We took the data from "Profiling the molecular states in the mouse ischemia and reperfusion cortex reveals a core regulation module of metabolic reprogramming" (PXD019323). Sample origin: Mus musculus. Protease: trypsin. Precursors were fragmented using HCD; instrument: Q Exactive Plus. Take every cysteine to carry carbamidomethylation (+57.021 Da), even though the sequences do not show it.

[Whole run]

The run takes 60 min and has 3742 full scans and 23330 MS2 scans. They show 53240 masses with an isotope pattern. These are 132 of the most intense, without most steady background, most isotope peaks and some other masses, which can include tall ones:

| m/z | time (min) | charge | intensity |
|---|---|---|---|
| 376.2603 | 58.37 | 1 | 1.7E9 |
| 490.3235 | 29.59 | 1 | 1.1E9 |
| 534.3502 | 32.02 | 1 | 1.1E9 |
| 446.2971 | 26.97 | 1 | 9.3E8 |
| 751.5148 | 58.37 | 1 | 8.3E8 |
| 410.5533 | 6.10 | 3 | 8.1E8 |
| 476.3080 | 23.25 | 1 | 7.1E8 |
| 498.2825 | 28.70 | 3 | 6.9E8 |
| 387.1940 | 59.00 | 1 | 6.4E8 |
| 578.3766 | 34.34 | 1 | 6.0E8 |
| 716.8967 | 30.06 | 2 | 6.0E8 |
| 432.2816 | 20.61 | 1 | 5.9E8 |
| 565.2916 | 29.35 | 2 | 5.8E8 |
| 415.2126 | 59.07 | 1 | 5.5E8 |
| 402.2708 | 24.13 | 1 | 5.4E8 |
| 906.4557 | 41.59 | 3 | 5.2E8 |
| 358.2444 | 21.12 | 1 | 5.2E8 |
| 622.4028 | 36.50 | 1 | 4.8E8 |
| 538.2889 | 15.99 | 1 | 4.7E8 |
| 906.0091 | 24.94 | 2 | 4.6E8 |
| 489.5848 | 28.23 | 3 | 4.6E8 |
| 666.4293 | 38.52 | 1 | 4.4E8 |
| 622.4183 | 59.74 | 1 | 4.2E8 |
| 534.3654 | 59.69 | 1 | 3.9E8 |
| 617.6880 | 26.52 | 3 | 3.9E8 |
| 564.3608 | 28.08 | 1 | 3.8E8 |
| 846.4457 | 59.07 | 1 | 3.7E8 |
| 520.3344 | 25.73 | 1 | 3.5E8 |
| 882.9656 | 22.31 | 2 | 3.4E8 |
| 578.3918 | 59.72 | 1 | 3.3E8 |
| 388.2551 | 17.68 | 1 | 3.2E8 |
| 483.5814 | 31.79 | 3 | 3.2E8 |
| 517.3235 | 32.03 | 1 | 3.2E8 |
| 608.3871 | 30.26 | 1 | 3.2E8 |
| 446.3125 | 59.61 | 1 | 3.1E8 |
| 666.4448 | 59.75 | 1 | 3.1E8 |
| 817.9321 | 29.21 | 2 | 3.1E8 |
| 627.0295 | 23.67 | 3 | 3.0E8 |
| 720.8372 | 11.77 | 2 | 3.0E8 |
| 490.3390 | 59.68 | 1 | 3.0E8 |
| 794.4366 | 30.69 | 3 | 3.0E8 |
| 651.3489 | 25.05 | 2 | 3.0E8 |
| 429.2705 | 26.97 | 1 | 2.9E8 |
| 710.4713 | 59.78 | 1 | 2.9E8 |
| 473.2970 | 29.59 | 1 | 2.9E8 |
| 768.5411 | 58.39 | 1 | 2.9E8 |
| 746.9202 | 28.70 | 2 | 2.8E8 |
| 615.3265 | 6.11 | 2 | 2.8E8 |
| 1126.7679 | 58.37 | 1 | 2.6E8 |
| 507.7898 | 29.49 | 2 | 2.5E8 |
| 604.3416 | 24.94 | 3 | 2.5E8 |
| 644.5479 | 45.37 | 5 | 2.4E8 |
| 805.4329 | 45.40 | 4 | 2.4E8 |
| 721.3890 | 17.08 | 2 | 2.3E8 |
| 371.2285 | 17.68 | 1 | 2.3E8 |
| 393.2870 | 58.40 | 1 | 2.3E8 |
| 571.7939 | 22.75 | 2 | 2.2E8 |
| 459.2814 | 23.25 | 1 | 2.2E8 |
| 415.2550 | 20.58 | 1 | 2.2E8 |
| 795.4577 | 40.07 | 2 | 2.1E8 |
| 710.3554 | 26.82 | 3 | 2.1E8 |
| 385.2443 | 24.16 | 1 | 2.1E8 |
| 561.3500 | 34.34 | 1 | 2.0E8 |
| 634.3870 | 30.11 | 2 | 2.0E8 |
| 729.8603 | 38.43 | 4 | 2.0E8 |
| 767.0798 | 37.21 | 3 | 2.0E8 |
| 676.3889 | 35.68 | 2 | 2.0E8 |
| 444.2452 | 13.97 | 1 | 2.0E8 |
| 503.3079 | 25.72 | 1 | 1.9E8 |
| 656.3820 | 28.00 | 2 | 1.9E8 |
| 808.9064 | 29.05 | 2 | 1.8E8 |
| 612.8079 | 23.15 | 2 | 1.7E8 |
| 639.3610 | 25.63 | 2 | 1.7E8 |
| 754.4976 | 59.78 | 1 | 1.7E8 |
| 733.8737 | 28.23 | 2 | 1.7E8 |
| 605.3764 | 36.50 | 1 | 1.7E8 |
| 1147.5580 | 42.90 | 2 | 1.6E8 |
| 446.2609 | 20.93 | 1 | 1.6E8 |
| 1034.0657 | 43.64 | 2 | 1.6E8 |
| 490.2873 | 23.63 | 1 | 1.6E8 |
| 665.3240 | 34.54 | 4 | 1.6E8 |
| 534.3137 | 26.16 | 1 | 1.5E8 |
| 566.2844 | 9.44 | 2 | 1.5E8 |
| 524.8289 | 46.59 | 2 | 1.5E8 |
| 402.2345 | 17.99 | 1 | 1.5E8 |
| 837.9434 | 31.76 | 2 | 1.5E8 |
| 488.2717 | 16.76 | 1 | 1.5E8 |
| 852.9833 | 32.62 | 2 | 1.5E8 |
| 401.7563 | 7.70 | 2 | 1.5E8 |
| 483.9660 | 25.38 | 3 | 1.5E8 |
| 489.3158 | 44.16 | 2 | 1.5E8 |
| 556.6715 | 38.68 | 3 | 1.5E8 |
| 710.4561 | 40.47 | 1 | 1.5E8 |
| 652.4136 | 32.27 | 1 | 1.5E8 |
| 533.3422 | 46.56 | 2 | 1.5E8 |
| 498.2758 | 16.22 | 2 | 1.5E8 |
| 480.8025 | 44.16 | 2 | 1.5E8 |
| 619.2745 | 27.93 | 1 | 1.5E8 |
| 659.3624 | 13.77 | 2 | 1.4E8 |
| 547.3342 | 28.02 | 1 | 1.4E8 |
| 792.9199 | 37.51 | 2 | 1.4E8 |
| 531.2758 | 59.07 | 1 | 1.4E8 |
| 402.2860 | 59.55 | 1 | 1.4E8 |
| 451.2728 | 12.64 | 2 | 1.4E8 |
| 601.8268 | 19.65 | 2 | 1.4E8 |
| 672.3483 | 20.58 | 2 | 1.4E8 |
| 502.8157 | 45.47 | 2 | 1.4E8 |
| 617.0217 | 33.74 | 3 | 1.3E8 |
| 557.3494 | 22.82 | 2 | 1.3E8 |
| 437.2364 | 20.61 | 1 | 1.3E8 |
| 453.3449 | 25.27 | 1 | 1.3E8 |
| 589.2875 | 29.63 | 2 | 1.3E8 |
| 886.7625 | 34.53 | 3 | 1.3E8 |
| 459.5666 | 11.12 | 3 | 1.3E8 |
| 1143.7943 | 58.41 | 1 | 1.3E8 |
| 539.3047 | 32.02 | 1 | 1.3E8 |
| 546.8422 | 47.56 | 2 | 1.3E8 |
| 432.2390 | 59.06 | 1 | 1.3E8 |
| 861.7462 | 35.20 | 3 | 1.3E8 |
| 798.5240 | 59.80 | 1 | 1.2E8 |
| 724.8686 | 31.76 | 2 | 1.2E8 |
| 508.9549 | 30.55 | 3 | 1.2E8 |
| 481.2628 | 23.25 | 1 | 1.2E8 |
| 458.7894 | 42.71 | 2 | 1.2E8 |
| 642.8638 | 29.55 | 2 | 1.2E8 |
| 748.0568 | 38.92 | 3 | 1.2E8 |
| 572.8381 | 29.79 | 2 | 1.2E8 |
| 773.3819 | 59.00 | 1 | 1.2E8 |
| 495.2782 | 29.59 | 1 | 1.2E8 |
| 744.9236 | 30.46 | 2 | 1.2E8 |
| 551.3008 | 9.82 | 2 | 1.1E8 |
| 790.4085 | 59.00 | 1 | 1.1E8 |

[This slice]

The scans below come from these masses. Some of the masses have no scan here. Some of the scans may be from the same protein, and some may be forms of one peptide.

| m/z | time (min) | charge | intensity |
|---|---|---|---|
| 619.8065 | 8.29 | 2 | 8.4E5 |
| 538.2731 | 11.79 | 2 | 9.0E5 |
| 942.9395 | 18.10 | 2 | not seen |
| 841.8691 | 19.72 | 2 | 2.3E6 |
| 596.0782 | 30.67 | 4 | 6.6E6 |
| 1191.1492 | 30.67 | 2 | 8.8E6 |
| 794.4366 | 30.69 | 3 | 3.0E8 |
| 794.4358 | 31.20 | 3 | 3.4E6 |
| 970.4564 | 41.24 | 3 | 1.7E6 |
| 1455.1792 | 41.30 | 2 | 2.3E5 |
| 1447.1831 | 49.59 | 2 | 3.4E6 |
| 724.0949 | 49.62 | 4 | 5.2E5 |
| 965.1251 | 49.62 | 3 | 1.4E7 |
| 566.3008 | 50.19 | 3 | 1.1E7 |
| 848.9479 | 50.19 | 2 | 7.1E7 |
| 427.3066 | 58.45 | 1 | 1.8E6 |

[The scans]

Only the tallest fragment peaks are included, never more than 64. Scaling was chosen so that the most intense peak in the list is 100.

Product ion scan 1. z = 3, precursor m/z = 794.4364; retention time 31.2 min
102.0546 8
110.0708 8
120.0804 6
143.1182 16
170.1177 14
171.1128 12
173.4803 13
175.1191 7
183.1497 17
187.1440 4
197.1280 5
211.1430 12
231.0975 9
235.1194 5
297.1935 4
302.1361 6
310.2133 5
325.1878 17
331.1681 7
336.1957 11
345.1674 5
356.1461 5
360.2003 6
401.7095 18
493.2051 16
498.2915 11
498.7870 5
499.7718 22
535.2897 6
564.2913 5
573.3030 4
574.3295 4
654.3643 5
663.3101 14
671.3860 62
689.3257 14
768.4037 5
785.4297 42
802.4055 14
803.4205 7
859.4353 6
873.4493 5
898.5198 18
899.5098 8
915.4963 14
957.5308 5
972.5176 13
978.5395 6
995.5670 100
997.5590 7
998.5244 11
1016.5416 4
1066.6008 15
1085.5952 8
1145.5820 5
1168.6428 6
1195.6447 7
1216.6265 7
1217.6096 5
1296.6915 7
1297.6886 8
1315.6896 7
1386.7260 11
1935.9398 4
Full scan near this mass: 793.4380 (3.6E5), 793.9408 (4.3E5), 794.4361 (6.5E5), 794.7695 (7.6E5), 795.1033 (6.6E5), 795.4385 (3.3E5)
Possible peptides: {"VAPEEHPVLLTEAPLNPK[hydroxyisobutyryl]ANR": 0.90}
Peak assignments: 102.0546 imm E, 110.0708 imm H, 143.1182 a2, 171.1128 b2, 175.1191 y1, 183.1497 internal PL-CO, 197.1280 internal PV, 211.1430 internal PL, 231.0975 internal TE, 235.1194 internal HP, 302.1361 internal TEA, 310.2133 internal PVL, 325.1878 internal PLN, 336.1957 y5++, 356.1461 internal PEE, 360.2003 y3, 493.2051 internal PEEH, 498.2915 y8++, 574.3295 y4, 654.3643 y5-NH3, 663.3101 b6, 671.3860 y5, 689.3257 internal PEEHPV, 768.4037 y6-NH3, 785.4297 y6, 859.4353 b8, 898.5198 y7, 972.5176 b9, 978.5395 y8-NH3, 995.5670 y8, 1066.6008 y9, 1085.5952 b10, 1168.6428 b11-H2O, 1195.6447 y10, 1296.6915 y11, 1297.6886 b12-H2O, 1315.6896 b12, 1386.7260 b13

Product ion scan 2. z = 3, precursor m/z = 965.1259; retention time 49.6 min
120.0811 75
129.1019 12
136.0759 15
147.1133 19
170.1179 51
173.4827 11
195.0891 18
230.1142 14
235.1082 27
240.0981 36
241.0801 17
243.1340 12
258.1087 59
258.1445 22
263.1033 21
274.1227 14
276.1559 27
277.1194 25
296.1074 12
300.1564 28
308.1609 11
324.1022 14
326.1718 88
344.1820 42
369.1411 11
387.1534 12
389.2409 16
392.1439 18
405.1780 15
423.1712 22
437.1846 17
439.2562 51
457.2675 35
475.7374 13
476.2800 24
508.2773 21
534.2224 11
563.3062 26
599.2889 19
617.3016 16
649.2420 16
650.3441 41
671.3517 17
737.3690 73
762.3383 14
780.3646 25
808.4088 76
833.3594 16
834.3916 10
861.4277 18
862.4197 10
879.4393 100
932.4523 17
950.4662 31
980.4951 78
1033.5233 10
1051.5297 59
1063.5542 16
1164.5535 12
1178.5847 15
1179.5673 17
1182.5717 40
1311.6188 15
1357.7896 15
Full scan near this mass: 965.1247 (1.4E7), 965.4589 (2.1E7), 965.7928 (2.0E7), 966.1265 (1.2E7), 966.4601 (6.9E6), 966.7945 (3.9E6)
Possible peptides: {"EK[hydroxyisobutyryl]LCYVALDFEQEMATAASSSSLEK": 0.90}
Peak assignments: 120.0811 imm F, 129.1019 y1-H2O, 136.0759 imm Y, 147.1133 y1, 230.1142 internal AAS, 235.1082 internal DF-CO, 240.0981 internal EQ-H2O, 243.1340 internal LE, 258.1087 internal EQ, 258.1445 y2-H2O, 263.1033 internal DF, 274.1227 internal LC, 276.1559 y2, 277.1194 internal FE, 296.1074 internal CY-CO, 300.1564 internal ALD, 324.1022 internal CY, 326.1718 b2-H2O, 344.1820 b2, 369.1411 internal EQE-H2O, 387.1534 internal EQE, 389.2409 y3, 392.1439 internal DFE, 405.1780 internal FEQ, 423.1712 internal CYV, 437.1846 internal LCY, 439.2562 b3-H2O, 457.2675 b3, 475.7374 b7++, 476.2800 y4, 534.2224 internal FEQE, 563.3062 y5, 599.2889 b4-H2O, 617.3016 b4, 650.3441 y6, 737.3690 y7, 780.3646 b5, 808.4088 y8, 861.4277 b6-H2O, 862.4197 y9-NH3, 879.4393 b6, 932.4523 b7-H2O, 950.4662 b7, 980.4951 y10, 1033.5233 y11-H2O, 1051.5297 y11, 1063.5542 b8, 1164.5535 y12-H2O, 1178.5847 b9, 1182.5717 y12, 1311.6188 y13

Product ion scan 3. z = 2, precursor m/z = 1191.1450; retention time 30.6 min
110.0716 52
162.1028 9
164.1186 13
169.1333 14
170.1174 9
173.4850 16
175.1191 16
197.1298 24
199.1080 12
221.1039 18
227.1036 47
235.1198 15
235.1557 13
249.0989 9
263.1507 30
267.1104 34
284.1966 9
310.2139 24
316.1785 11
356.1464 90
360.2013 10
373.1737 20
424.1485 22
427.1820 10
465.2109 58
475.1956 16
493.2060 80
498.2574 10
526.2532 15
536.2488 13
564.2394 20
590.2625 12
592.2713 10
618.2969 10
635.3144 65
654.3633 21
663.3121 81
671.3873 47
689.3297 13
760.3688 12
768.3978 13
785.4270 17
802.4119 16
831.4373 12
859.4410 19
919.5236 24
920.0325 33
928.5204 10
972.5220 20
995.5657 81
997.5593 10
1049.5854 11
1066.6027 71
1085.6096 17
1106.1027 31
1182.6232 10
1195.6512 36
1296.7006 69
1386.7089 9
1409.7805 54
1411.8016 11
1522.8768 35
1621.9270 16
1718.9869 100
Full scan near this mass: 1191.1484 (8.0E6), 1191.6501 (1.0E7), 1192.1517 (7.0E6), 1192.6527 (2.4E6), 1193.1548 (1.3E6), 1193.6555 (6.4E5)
Same neutral mass as scan 1, in a different charge state. Recurring here: that scan's y1, y3, y5, y6, y8, y9, y10 and y11.
Possible peptides: {"VAPEEHPVLLTEAPLNPK[hydroxyisobutyryl]ANR": 0.90}
Peak assignments: 110.0716 imm H, 169.1333 internal PV-CO, 175.1191 y1, 197.1298 internal PV, 199.1080 internal PE-CO, 227.1036 internal PE, 235.1198 internal HP, 249.0989 internal EH-H2O, 267.1104 internal EH, 310.2139 internal PVL, 356.1464 internal PEE, 360.2013 y3, 427.1820 internal APEE, 493.2060 internal PEEH, 498.2574 a5, 526.2532 b5, 590.2625 internal PEEHP, 635.3144 a6, 654.3633 y5-NH3, 663.3121 b6, 671.3873 y5, 689.3297 internal PEEHPV, 760.3688 b7, 768.3978 y6-NH3, 785.4270 y6, 831.4373 a8, 859.4410 b8, 919.5236 y16-H2O++, 920.0325 y16-H2O++ 13C, 928.5204 y16++, 972.5220 b9, 995.5657 y8, 1049.5854 y9-NH3, 1066.6027 y9, 1085.6096 b10, 1106.1027 y19++, 1182.6232 precursor-NH3++, 1195.6512 y10, 1296.7006 y11, 1386.7089 b13, 1409.7805 y12, 1522.8768 y13, 1621.9270 y14, 1718.9869 y15

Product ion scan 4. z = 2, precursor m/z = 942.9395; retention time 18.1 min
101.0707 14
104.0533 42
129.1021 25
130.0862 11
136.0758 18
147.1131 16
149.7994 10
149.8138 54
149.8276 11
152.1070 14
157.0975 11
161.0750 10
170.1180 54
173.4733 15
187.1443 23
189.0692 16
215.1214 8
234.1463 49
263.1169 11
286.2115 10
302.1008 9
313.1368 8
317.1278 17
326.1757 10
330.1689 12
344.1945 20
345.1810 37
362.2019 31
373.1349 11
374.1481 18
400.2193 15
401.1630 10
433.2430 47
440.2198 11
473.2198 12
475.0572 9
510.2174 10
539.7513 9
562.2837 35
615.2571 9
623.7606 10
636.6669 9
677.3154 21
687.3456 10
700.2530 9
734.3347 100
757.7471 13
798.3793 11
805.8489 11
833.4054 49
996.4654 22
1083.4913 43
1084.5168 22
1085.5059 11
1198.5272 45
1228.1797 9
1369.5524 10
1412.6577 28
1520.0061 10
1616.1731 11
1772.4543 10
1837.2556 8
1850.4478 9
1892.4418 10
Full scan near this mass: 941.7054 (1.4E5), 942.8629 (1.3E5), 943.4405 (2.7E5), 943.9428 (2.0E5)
Possible peptides: {"VGMGQK[hydroxyisobutyryl]DSYVGDEAQSK": 0.90}
Peak assignments: 101.0707 imm Q, 104.0533 imm M, 129.1021 a2, 130.0862 y1-NH3, 136.0758 imm Y, 147.1131 y1, 157.0975 b2, 161.0750 internal GM-CO, 189.0692 internal GM, 234.1463 y2, 302.1008 internal GDE, 317.1278 internal MGQ, 330.1689 internal K[hydroxyisobutyryl]D, 344.1945 y3-H2O, 345.1810 y3-NH3, 362.2019 y3, 373.1349 internal GDEA, 374.1481 internal GMGQ, 400.2193 internal GQK[hydroxyisobutyryl], 433.2430 y4, 473.2198 b5, 562.2837 y5, 677.3154 y6, 687.3456 b6, 734.3347 y7, 833.4054 y8, 996.4654 y9, 1083.4913 y10, 1198.5272 y11, 1412.6577 y12

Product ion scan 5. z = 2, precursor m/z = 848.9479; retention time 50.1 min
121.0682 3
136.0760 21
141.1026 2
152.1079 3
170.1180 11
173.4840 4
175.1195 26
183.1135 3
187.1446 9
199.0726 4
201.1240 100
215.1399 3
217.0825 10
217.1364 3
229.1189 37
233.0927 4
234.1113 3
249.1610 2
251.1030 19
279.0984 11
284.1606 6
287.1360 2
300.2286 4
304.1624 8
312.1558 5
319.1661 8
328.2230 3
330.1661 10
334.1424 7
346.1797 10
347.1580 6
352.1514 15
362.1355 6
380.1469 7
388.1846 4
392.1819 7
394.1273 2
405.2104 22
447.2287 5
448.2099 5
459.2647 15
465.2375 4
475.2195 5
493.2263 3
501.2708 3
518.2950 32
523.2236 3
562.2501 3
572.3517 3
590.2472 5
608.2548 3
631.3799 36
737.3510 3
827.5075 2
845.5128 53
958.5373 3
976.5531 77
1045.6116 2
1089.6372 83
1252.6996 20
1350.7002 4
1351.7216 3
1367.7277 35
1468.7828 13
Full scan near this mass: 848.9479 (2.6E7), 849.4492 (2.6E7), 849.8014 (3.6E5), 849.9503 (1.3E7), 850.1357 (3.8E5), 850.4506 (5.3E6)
Possible peptides: {"DLTDYLMK[hydroxyisobutyryl]ILTER": 0.90}
Peak assignments: 136.0760 imm Y, 175.1195 y1, 187.1446 internal LT-CO, 199.0726 internal TD-H2O, 201.1240 a2, 215.1399 internal LT, 217.0825 internal TD, 229.1189 b2, 251.1030 internal DY-CO, 279.0984 internal DY, 287.1360 y2-NH3, 300.2286 internal K[hydroxyisobutyryl]I-CO, 304.1624 y2, 312.1558 b3-H2O, 328.2230 internal K[hydroxyisobutyryl]I, 330.1661 b3, 346.1797 internal MK[hydroxyisobutyryl], 362.1355 internal TDY-H2O, 380.1469 internal TDY, 388.1846 y3-NH3, 392.1819 internal DYL, 405.2104 y3, 459.2647 internal LMK[hydroxyisobutyryl], 501.2708 y4-NH3, 518.2950 y4, 523.2236 internal DYLM, 572.3517 internal LMK[hydroxyisobutyryl]I, 590.2472 b5-H2O, 608.2548 b5, 631.3799 y5, 827.5075 y6-H2O, 845.5128 y6, 958.5373 y7-H2O, 976.5531 y7, 1089.6372 y8, 1252.6996 y9, 1350.7002 y10-NH3, 1367.7277 y10, 1468.7828 y11

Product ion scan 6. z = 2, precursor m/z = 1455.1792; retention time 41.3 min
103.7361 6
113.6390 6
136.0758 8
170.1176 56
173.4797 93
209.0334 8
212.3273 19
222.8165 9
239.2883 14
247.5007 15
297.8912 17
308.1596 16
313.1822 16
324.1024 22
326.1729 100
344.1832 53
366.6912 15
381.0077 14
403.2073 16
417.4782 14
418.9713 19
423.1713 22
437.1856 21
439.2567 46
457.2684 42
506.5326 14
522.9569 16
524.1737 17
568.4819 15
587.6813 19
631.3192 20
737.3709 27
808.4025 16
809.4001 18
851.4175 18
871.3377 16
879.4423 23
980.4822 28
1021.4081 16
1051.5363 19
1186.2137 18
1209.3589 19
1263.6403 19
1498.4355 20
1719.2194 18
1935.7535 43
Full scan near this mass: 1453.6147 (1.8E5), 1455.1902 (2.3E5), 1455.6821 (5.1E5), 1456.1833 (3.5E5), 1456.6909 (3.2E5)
Possible peptides: {"EK[hydroxyisobutyryl]LCYVALDFEQEM[Oxidation]ATAASSSSLEK": 0.35, "something else": 0.65}
Peak assignments: 136.0758 imm Y, 326.1729 b2-H2O, 344.1832 b2, 423.1713 internal CYV, 437.1856 internal LCY, 439.2567 b3-H2O, 457.2684 b3, 737.3709 y7, 808.4025 y8, 879.4423 b6, 980.4822 y10, 1051.5363 y11

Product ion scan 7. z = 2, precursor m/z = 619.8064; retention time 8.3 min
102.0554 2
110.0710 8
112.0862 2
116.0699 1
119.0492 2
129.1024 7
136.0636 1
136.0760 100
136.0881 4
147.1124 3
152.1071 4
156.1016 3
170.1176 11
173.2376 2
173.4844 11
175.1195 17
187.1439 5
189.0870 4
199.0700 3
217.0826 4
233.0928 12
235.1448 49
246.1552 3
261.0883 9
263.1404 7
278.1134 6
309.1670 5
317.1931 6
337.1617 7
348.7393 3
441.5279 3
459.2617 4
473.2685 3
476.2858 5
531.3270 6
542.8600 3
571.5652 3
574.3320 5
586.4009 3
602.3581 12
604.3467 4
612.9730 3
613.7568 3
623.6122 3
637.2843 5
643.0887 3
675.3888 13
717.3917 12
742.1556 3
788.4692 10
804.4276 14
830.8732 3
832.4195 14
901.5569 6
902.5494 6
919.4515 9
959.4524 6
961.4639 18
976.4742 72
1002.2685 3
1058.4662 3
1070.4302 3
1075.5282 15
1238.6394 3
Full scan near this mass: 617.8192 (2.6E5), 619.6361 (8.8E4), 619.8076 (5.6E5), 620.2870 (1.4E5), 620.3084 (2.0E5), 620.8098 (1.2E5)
Possible peptides: {"YVGDEAQSK[hydroxyisobutyryl]R": 0.90}
Peak assignments: 102.0554 imm E, 112.0862 imm R-NH3, 136.0760 imm Y, 175.1195 y1, 235.1448 a2, 263.1404 b2, 459.2617 y3-NH3, 476.2858 y3, 604.3467 y4, 675.3888 y5, 804.4276 y6, 919.4515 y7, 959.4524 y8-NH3, 976.4742 y8, 1075.5282 y9

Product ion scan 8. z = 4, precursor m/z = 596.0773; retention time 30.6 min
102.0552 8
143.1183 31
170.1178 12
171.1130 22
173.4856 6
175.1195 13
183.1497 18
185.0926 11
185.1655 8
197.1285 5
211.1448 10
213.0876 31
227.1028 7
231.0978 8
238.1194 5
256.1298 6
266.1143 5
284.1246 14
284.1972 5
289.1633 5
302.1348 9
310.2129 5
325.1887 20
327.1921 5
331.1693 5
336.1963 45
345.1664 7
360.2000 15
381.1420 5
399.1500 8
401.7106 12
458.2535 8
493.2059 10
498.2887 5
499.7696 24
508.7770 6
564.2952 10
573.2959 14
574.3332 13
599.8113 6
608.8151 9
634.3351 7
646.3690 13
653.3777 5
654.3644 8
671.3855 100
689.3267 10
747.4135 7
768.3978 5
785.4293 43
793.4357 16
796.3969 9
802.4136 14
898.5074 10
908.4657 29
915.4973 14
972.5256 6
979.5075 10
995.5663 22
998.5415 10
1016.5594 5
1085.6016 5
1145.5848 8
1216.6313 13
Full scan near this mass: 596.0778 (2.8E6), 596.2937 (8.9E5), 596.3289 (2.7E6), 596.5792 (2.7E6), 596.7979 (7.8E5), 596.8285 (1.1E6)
The same neutral mass as scan 3, in a different charge state and at about the same time. Shared peaks include that scan's b9, b10, y1, y3, y5, y6 and y8.
Possible peptides: {"VAPEEHPVLLTEAPLNPK[hydroxyisobutyryl]ANR": 0.90}
Peak assignments: 102.0552 imm E, 143.1183 a2, 171.1130 b2, 175.1195 y1, 183.1497 internal PL-CO, 197.1285 internal PV, 211.1448 internal PL, 213.0876 internal TE-H2O, 227.1028 internal PE, 231.0978 internal TE, 284.1246 internal TEA-H2O, 289.1633 y2, 302.1348 internal TEA, 310.2129 internal PVL, 325.1887 internal PLN, 336.1963 y5++, 360.2000 y3, 493.2059 internal PEEH, 498.2887 y8++, 574.3332 y4, 654.3644 y5-NH3, 671.3855 y5, 689.3267 internal PEEHPV, 768.3978 y6-NH3, 785.4293 y6, 898.5074 y7, 972.5256 b9, 995.5663 y8, 1085.6016 b10

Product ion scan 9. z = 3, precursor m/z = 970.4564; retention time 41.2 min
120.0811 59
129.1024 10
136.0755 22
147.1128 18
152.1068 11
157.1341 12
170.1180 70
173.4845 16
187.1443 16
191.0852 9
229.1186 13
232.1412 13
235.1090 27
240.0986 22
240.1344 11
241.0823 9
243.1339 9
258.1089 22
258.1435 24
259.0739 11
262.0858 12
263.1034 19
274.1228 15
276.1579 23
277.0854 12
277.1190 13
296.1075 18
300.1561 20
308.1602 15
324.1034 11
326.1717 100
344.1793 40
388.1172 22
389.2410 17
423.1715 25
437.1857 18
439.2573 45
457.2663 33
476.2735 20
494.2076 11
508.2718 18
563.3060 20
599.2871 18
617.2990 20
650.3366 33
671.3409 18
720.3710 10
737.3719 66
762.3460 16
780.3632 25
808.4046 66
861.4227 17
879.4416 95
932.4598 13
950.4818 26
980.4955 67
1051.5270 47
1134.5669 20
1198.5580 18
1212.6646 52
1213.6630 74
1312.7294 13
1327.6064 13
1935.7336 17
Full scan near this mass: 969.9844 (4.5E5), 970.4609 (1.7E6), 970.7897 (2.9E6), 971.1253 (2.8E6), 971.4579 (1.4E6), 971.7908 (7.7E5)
Against scan 2, this peptide measures about 15.99 Da heavier. The peaks in common include that scan's y3, y4, y5, y6, y7, y8, y10 and y11. Moved by the same mass: scan 2's y12 to 1198.5580, y13 to 1327.6064.
Possible peptides: {"EK[hydroxyisobutyryl]LCYVALDFEQEM[Oxidation]ATAASSSSLEK": 0.90}
Peak assignments: 120.0811 imm F, 129.1024 y1-H2O, 136.0755 imm Y, 147.1128 y1, 229.1186 internal LD, 235.1090 internal DF-CO, 240.0986 internal EQ-H2O, 243.1339 internal LE, 258.1089 internal EQ, 258.1435 y2-H2O, 259.0739 internal EM[Oxidation]-H2O, 263.1034 internal DF, 274.1228 internal LC, 276.1579 y2, 277.0854 internal EM[Oxidation], 277.1190 internal FE, 296.1075 internal CY-CO, 300.1561 internal ALD, 324.1034 internal CY, 326.1717 b2-H2O, 344.1793 b2, 389.2410 y3, 423.1715 internal CYV, 437.1857 internal LCY, 439.2573 b3-H2O, 457.2663 b3, 476.2735 y4, 494.2076 internal CYVA, 563.3060 y5, 599.2871 b4-H2O, 617.2990 b4, 650.3366 y6, 737.3719 y7, 762.3460 b5-H2O, 780.3632 b5, 808.4046 y8, 861.4227 b6-H2O, 879.4416 b6, 932.4598 b7-H2O, 950.4818 b7, 980.4955 y10, 1051.5270 y11, 1134.5669 y12-CH4SO, 1198.5580 y12, 1327.6064 y13

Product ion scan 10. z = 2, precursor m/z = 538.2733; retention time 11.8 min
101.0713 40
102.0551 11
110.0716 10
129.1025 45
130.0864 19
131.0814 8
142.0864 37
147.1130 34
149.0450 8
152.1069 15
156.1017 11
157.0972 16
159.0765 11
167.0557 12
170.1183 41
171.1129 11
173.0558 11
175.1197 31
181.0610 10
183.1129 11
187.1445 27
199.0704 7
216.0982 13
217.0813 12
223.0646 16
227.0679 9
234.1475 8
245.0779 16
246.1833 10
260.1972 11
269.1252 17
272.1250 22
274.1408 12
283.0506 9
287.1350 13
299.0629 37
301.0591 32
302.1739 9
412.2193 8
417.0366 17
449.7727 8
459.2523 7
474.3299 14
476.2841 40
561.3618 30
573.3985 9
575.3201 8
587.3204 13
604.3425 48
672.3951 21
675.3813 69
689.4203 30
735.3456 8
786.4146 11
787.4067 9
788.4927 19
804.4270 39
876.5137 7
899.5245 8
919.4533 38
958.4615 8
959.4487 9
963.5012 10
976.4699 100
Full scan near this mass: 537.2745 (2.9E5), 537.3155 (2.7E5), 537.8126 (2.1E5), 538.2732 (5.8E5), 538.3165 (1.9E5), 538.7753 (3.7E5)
Relative to scan 7, the neutral mass is about 163.07 Da lighter. The peaks in common include scan 7's y1, y3, y4, y5, y6, y7 and y8.
Possible peptides: {"VGDEAQSK[hydroxyisobutyryl]R": 0.90}
Peak assignments: 101.0713 imm Q, 102.0551 imm E, 129.1025 a2, 157.0972 b2, 173.0558 internal GD, 175.1197 y1, 216.0982 internal QS, 217.0813 internal DE-CO, 227.0679 internal DE-H2O, 245.0779 internal DE, 269.1252 internal AQS-H2O, 272.1250 b3, 287.1350 internal AQS, 302.1739 internal SK[hydroxyisobutyryl], 476.2841 y3, 587.3204 y4-NH3, 604.3425 y4, 675.3813 y5, 786.4146 y6-H2O, 804.4270 y6, 919.4533 y7, 958.4615 y8-H2O, 959.4487 y8-NH3, 976.4699 y8

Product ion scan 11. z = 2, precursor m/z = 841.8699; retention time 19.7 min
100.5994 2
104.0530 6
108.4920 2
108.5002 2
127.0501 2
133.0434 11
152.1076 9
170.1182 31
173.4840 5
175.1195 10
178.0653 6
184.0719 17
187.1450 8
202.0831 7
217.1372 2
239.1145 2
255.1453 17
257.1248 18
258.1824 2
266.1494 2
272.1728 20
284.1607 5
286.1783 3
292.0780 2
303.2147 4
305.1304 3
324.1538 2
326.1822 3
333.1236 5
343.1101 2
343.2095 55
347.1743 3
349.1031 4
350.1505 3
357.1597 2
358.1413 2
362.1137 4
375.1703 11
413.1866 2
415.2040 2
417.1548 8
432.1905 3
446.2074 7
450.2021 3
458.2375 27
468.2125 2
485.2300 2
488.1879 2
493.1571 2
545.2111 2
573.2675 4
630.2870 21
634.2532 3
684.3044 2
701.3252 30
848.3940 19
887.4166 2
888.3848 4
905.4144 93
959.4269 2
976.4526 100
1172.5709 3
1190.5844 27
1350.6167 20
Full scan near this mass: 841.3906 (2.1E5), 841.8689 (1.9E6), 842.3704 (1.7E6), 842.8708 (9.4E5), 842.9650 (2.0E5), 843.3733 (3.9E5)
Possible peptides: {"GSGMCK[hydroxyisobutyryl]AGFAGDDAPR": 0.90}
Peak assignments: 104.0530 imm M, 127.0501 b2-H2O, 133.0434 imm C(cam), 175.1195 y1, 184.0719 b3-H2O, 202.0831 b3, 255.1453 y2-NH3, 258.1824 internal K[hydroxyisobutyryl]A-CO, 272.1728 y2, 286.1783 internal K[hydroxyisobutyryl]A, 292.0780 internal MC, 305.1304 a4, 326.1822 y3-NH3, 333.1236 b4, 343.2095 y3, 347.1743 internal AGFA, 349.1031 internal GMC, 375.1703 internal CK[hydroxyisobutyryl], 446.2074 internal CK[hydroxyisobutyryl]A, 458.2375 y4, 493.1571 b5, 573.2675 y5, 630.2870 y6, 684.3044 y7-NH3, 701.3252 y7, 848.3940 y8, 888.3848 y9-NH3, 905.4144 y9, 959.4269 y10-NH3, 976.4526 y10, 1172.5709 y11-H2O, 1190.5844 y11, 1350.6167 y12

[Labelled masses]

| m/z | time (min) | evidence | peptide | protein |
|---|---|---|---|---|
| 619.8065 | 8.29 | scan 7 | YVGDEAQSK[hydroxyisobutyryl]R | Actg1 (or a close relative) |
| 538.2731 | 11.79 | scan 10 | VGDEAQSK[hydroxyisobutyryl]R | Actg1 (or a close relative) |
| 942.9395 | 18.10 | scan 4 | VGMGQK[hydroxyisobutyryl]DSYVGDEAQSK | Actg1 (or a close relative) |
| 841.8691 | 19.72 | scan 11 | GSGMCK[hydroxyisobutyryl]AGFAGDDAPR | Actg1 (or a close relative) |
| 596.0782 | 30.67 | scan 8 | VAPEEHPVLLTEAPLNPK[hydroxyisobutyryl]ANR | Actg1 (or a close relative) |
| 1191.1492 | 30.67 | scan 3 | VAPEEHPVLLTEAPLNPK[hydroxyisobutyryl]ANR | Actg1 (or a close relative) |
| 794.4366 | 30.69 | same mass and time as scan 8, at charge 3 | VAPEEHPVLLTEAPLNPK[hydroxyisobutyryl]ANR | Actg1 (or a close relative) |
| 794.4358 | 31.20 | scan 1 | VAPEEHPVLLTEAPLNPK[hydroxyisobutyryl]ANR | Actg1 (or a close relative) |
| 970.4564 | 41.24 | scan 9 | EK[hydroxyisobutyryl]LCYVALDFEQEM[Oxidation]ATAASSSSLEK | Actg1 (or a close relative) |
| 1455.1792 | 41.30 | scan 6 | EK[hydroxyisobutyryl]LCYVALDFEQEM[Oxidation]ATAASSSSLEK (only a guess) | Actg1 (or a close relative), if the peptide is right |
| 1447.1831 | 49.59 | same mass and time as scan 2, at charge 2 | EK[hydroxyisobutyryl]LCYVALDFEQEMATAASSSSLEK | Actg1 (or a close relative) |
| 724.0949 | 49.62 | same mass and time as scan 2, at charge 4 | EK[hydroxyisobutyryl]LCYVALDFEQEMATAASSSSLEK | Actg1 (or a close relative) |
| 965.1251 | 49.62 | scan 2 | EK[hydroxyisobutyryl]LCYVALDFEQEMATAASSSSLEK | Actg1 (or a close relative) |
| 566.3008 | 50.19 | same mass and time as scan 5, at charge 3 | DLTDYLMK[hydroxyisobutyryl]ILTER | Actg1 (or a close relative) |
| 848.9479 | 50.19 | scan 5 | DLTDYLMK[hydroxyisobutyryl]ILTER | Actg1 (or a close relative) |
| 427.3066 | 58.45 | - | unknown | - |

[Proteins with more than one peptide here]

- Scans 1, 2, 3, 4, 5, 7, 8, 9, 10 and 11: 7 peptides of Actin, cytoplasmic 2 (Actg1, P63260). These scans cover residues 13-28, 45-62, 96-116, 184-196 and 214-238 of its 375 residues. Each could also come from a close relative. Scan 6 may belong here too.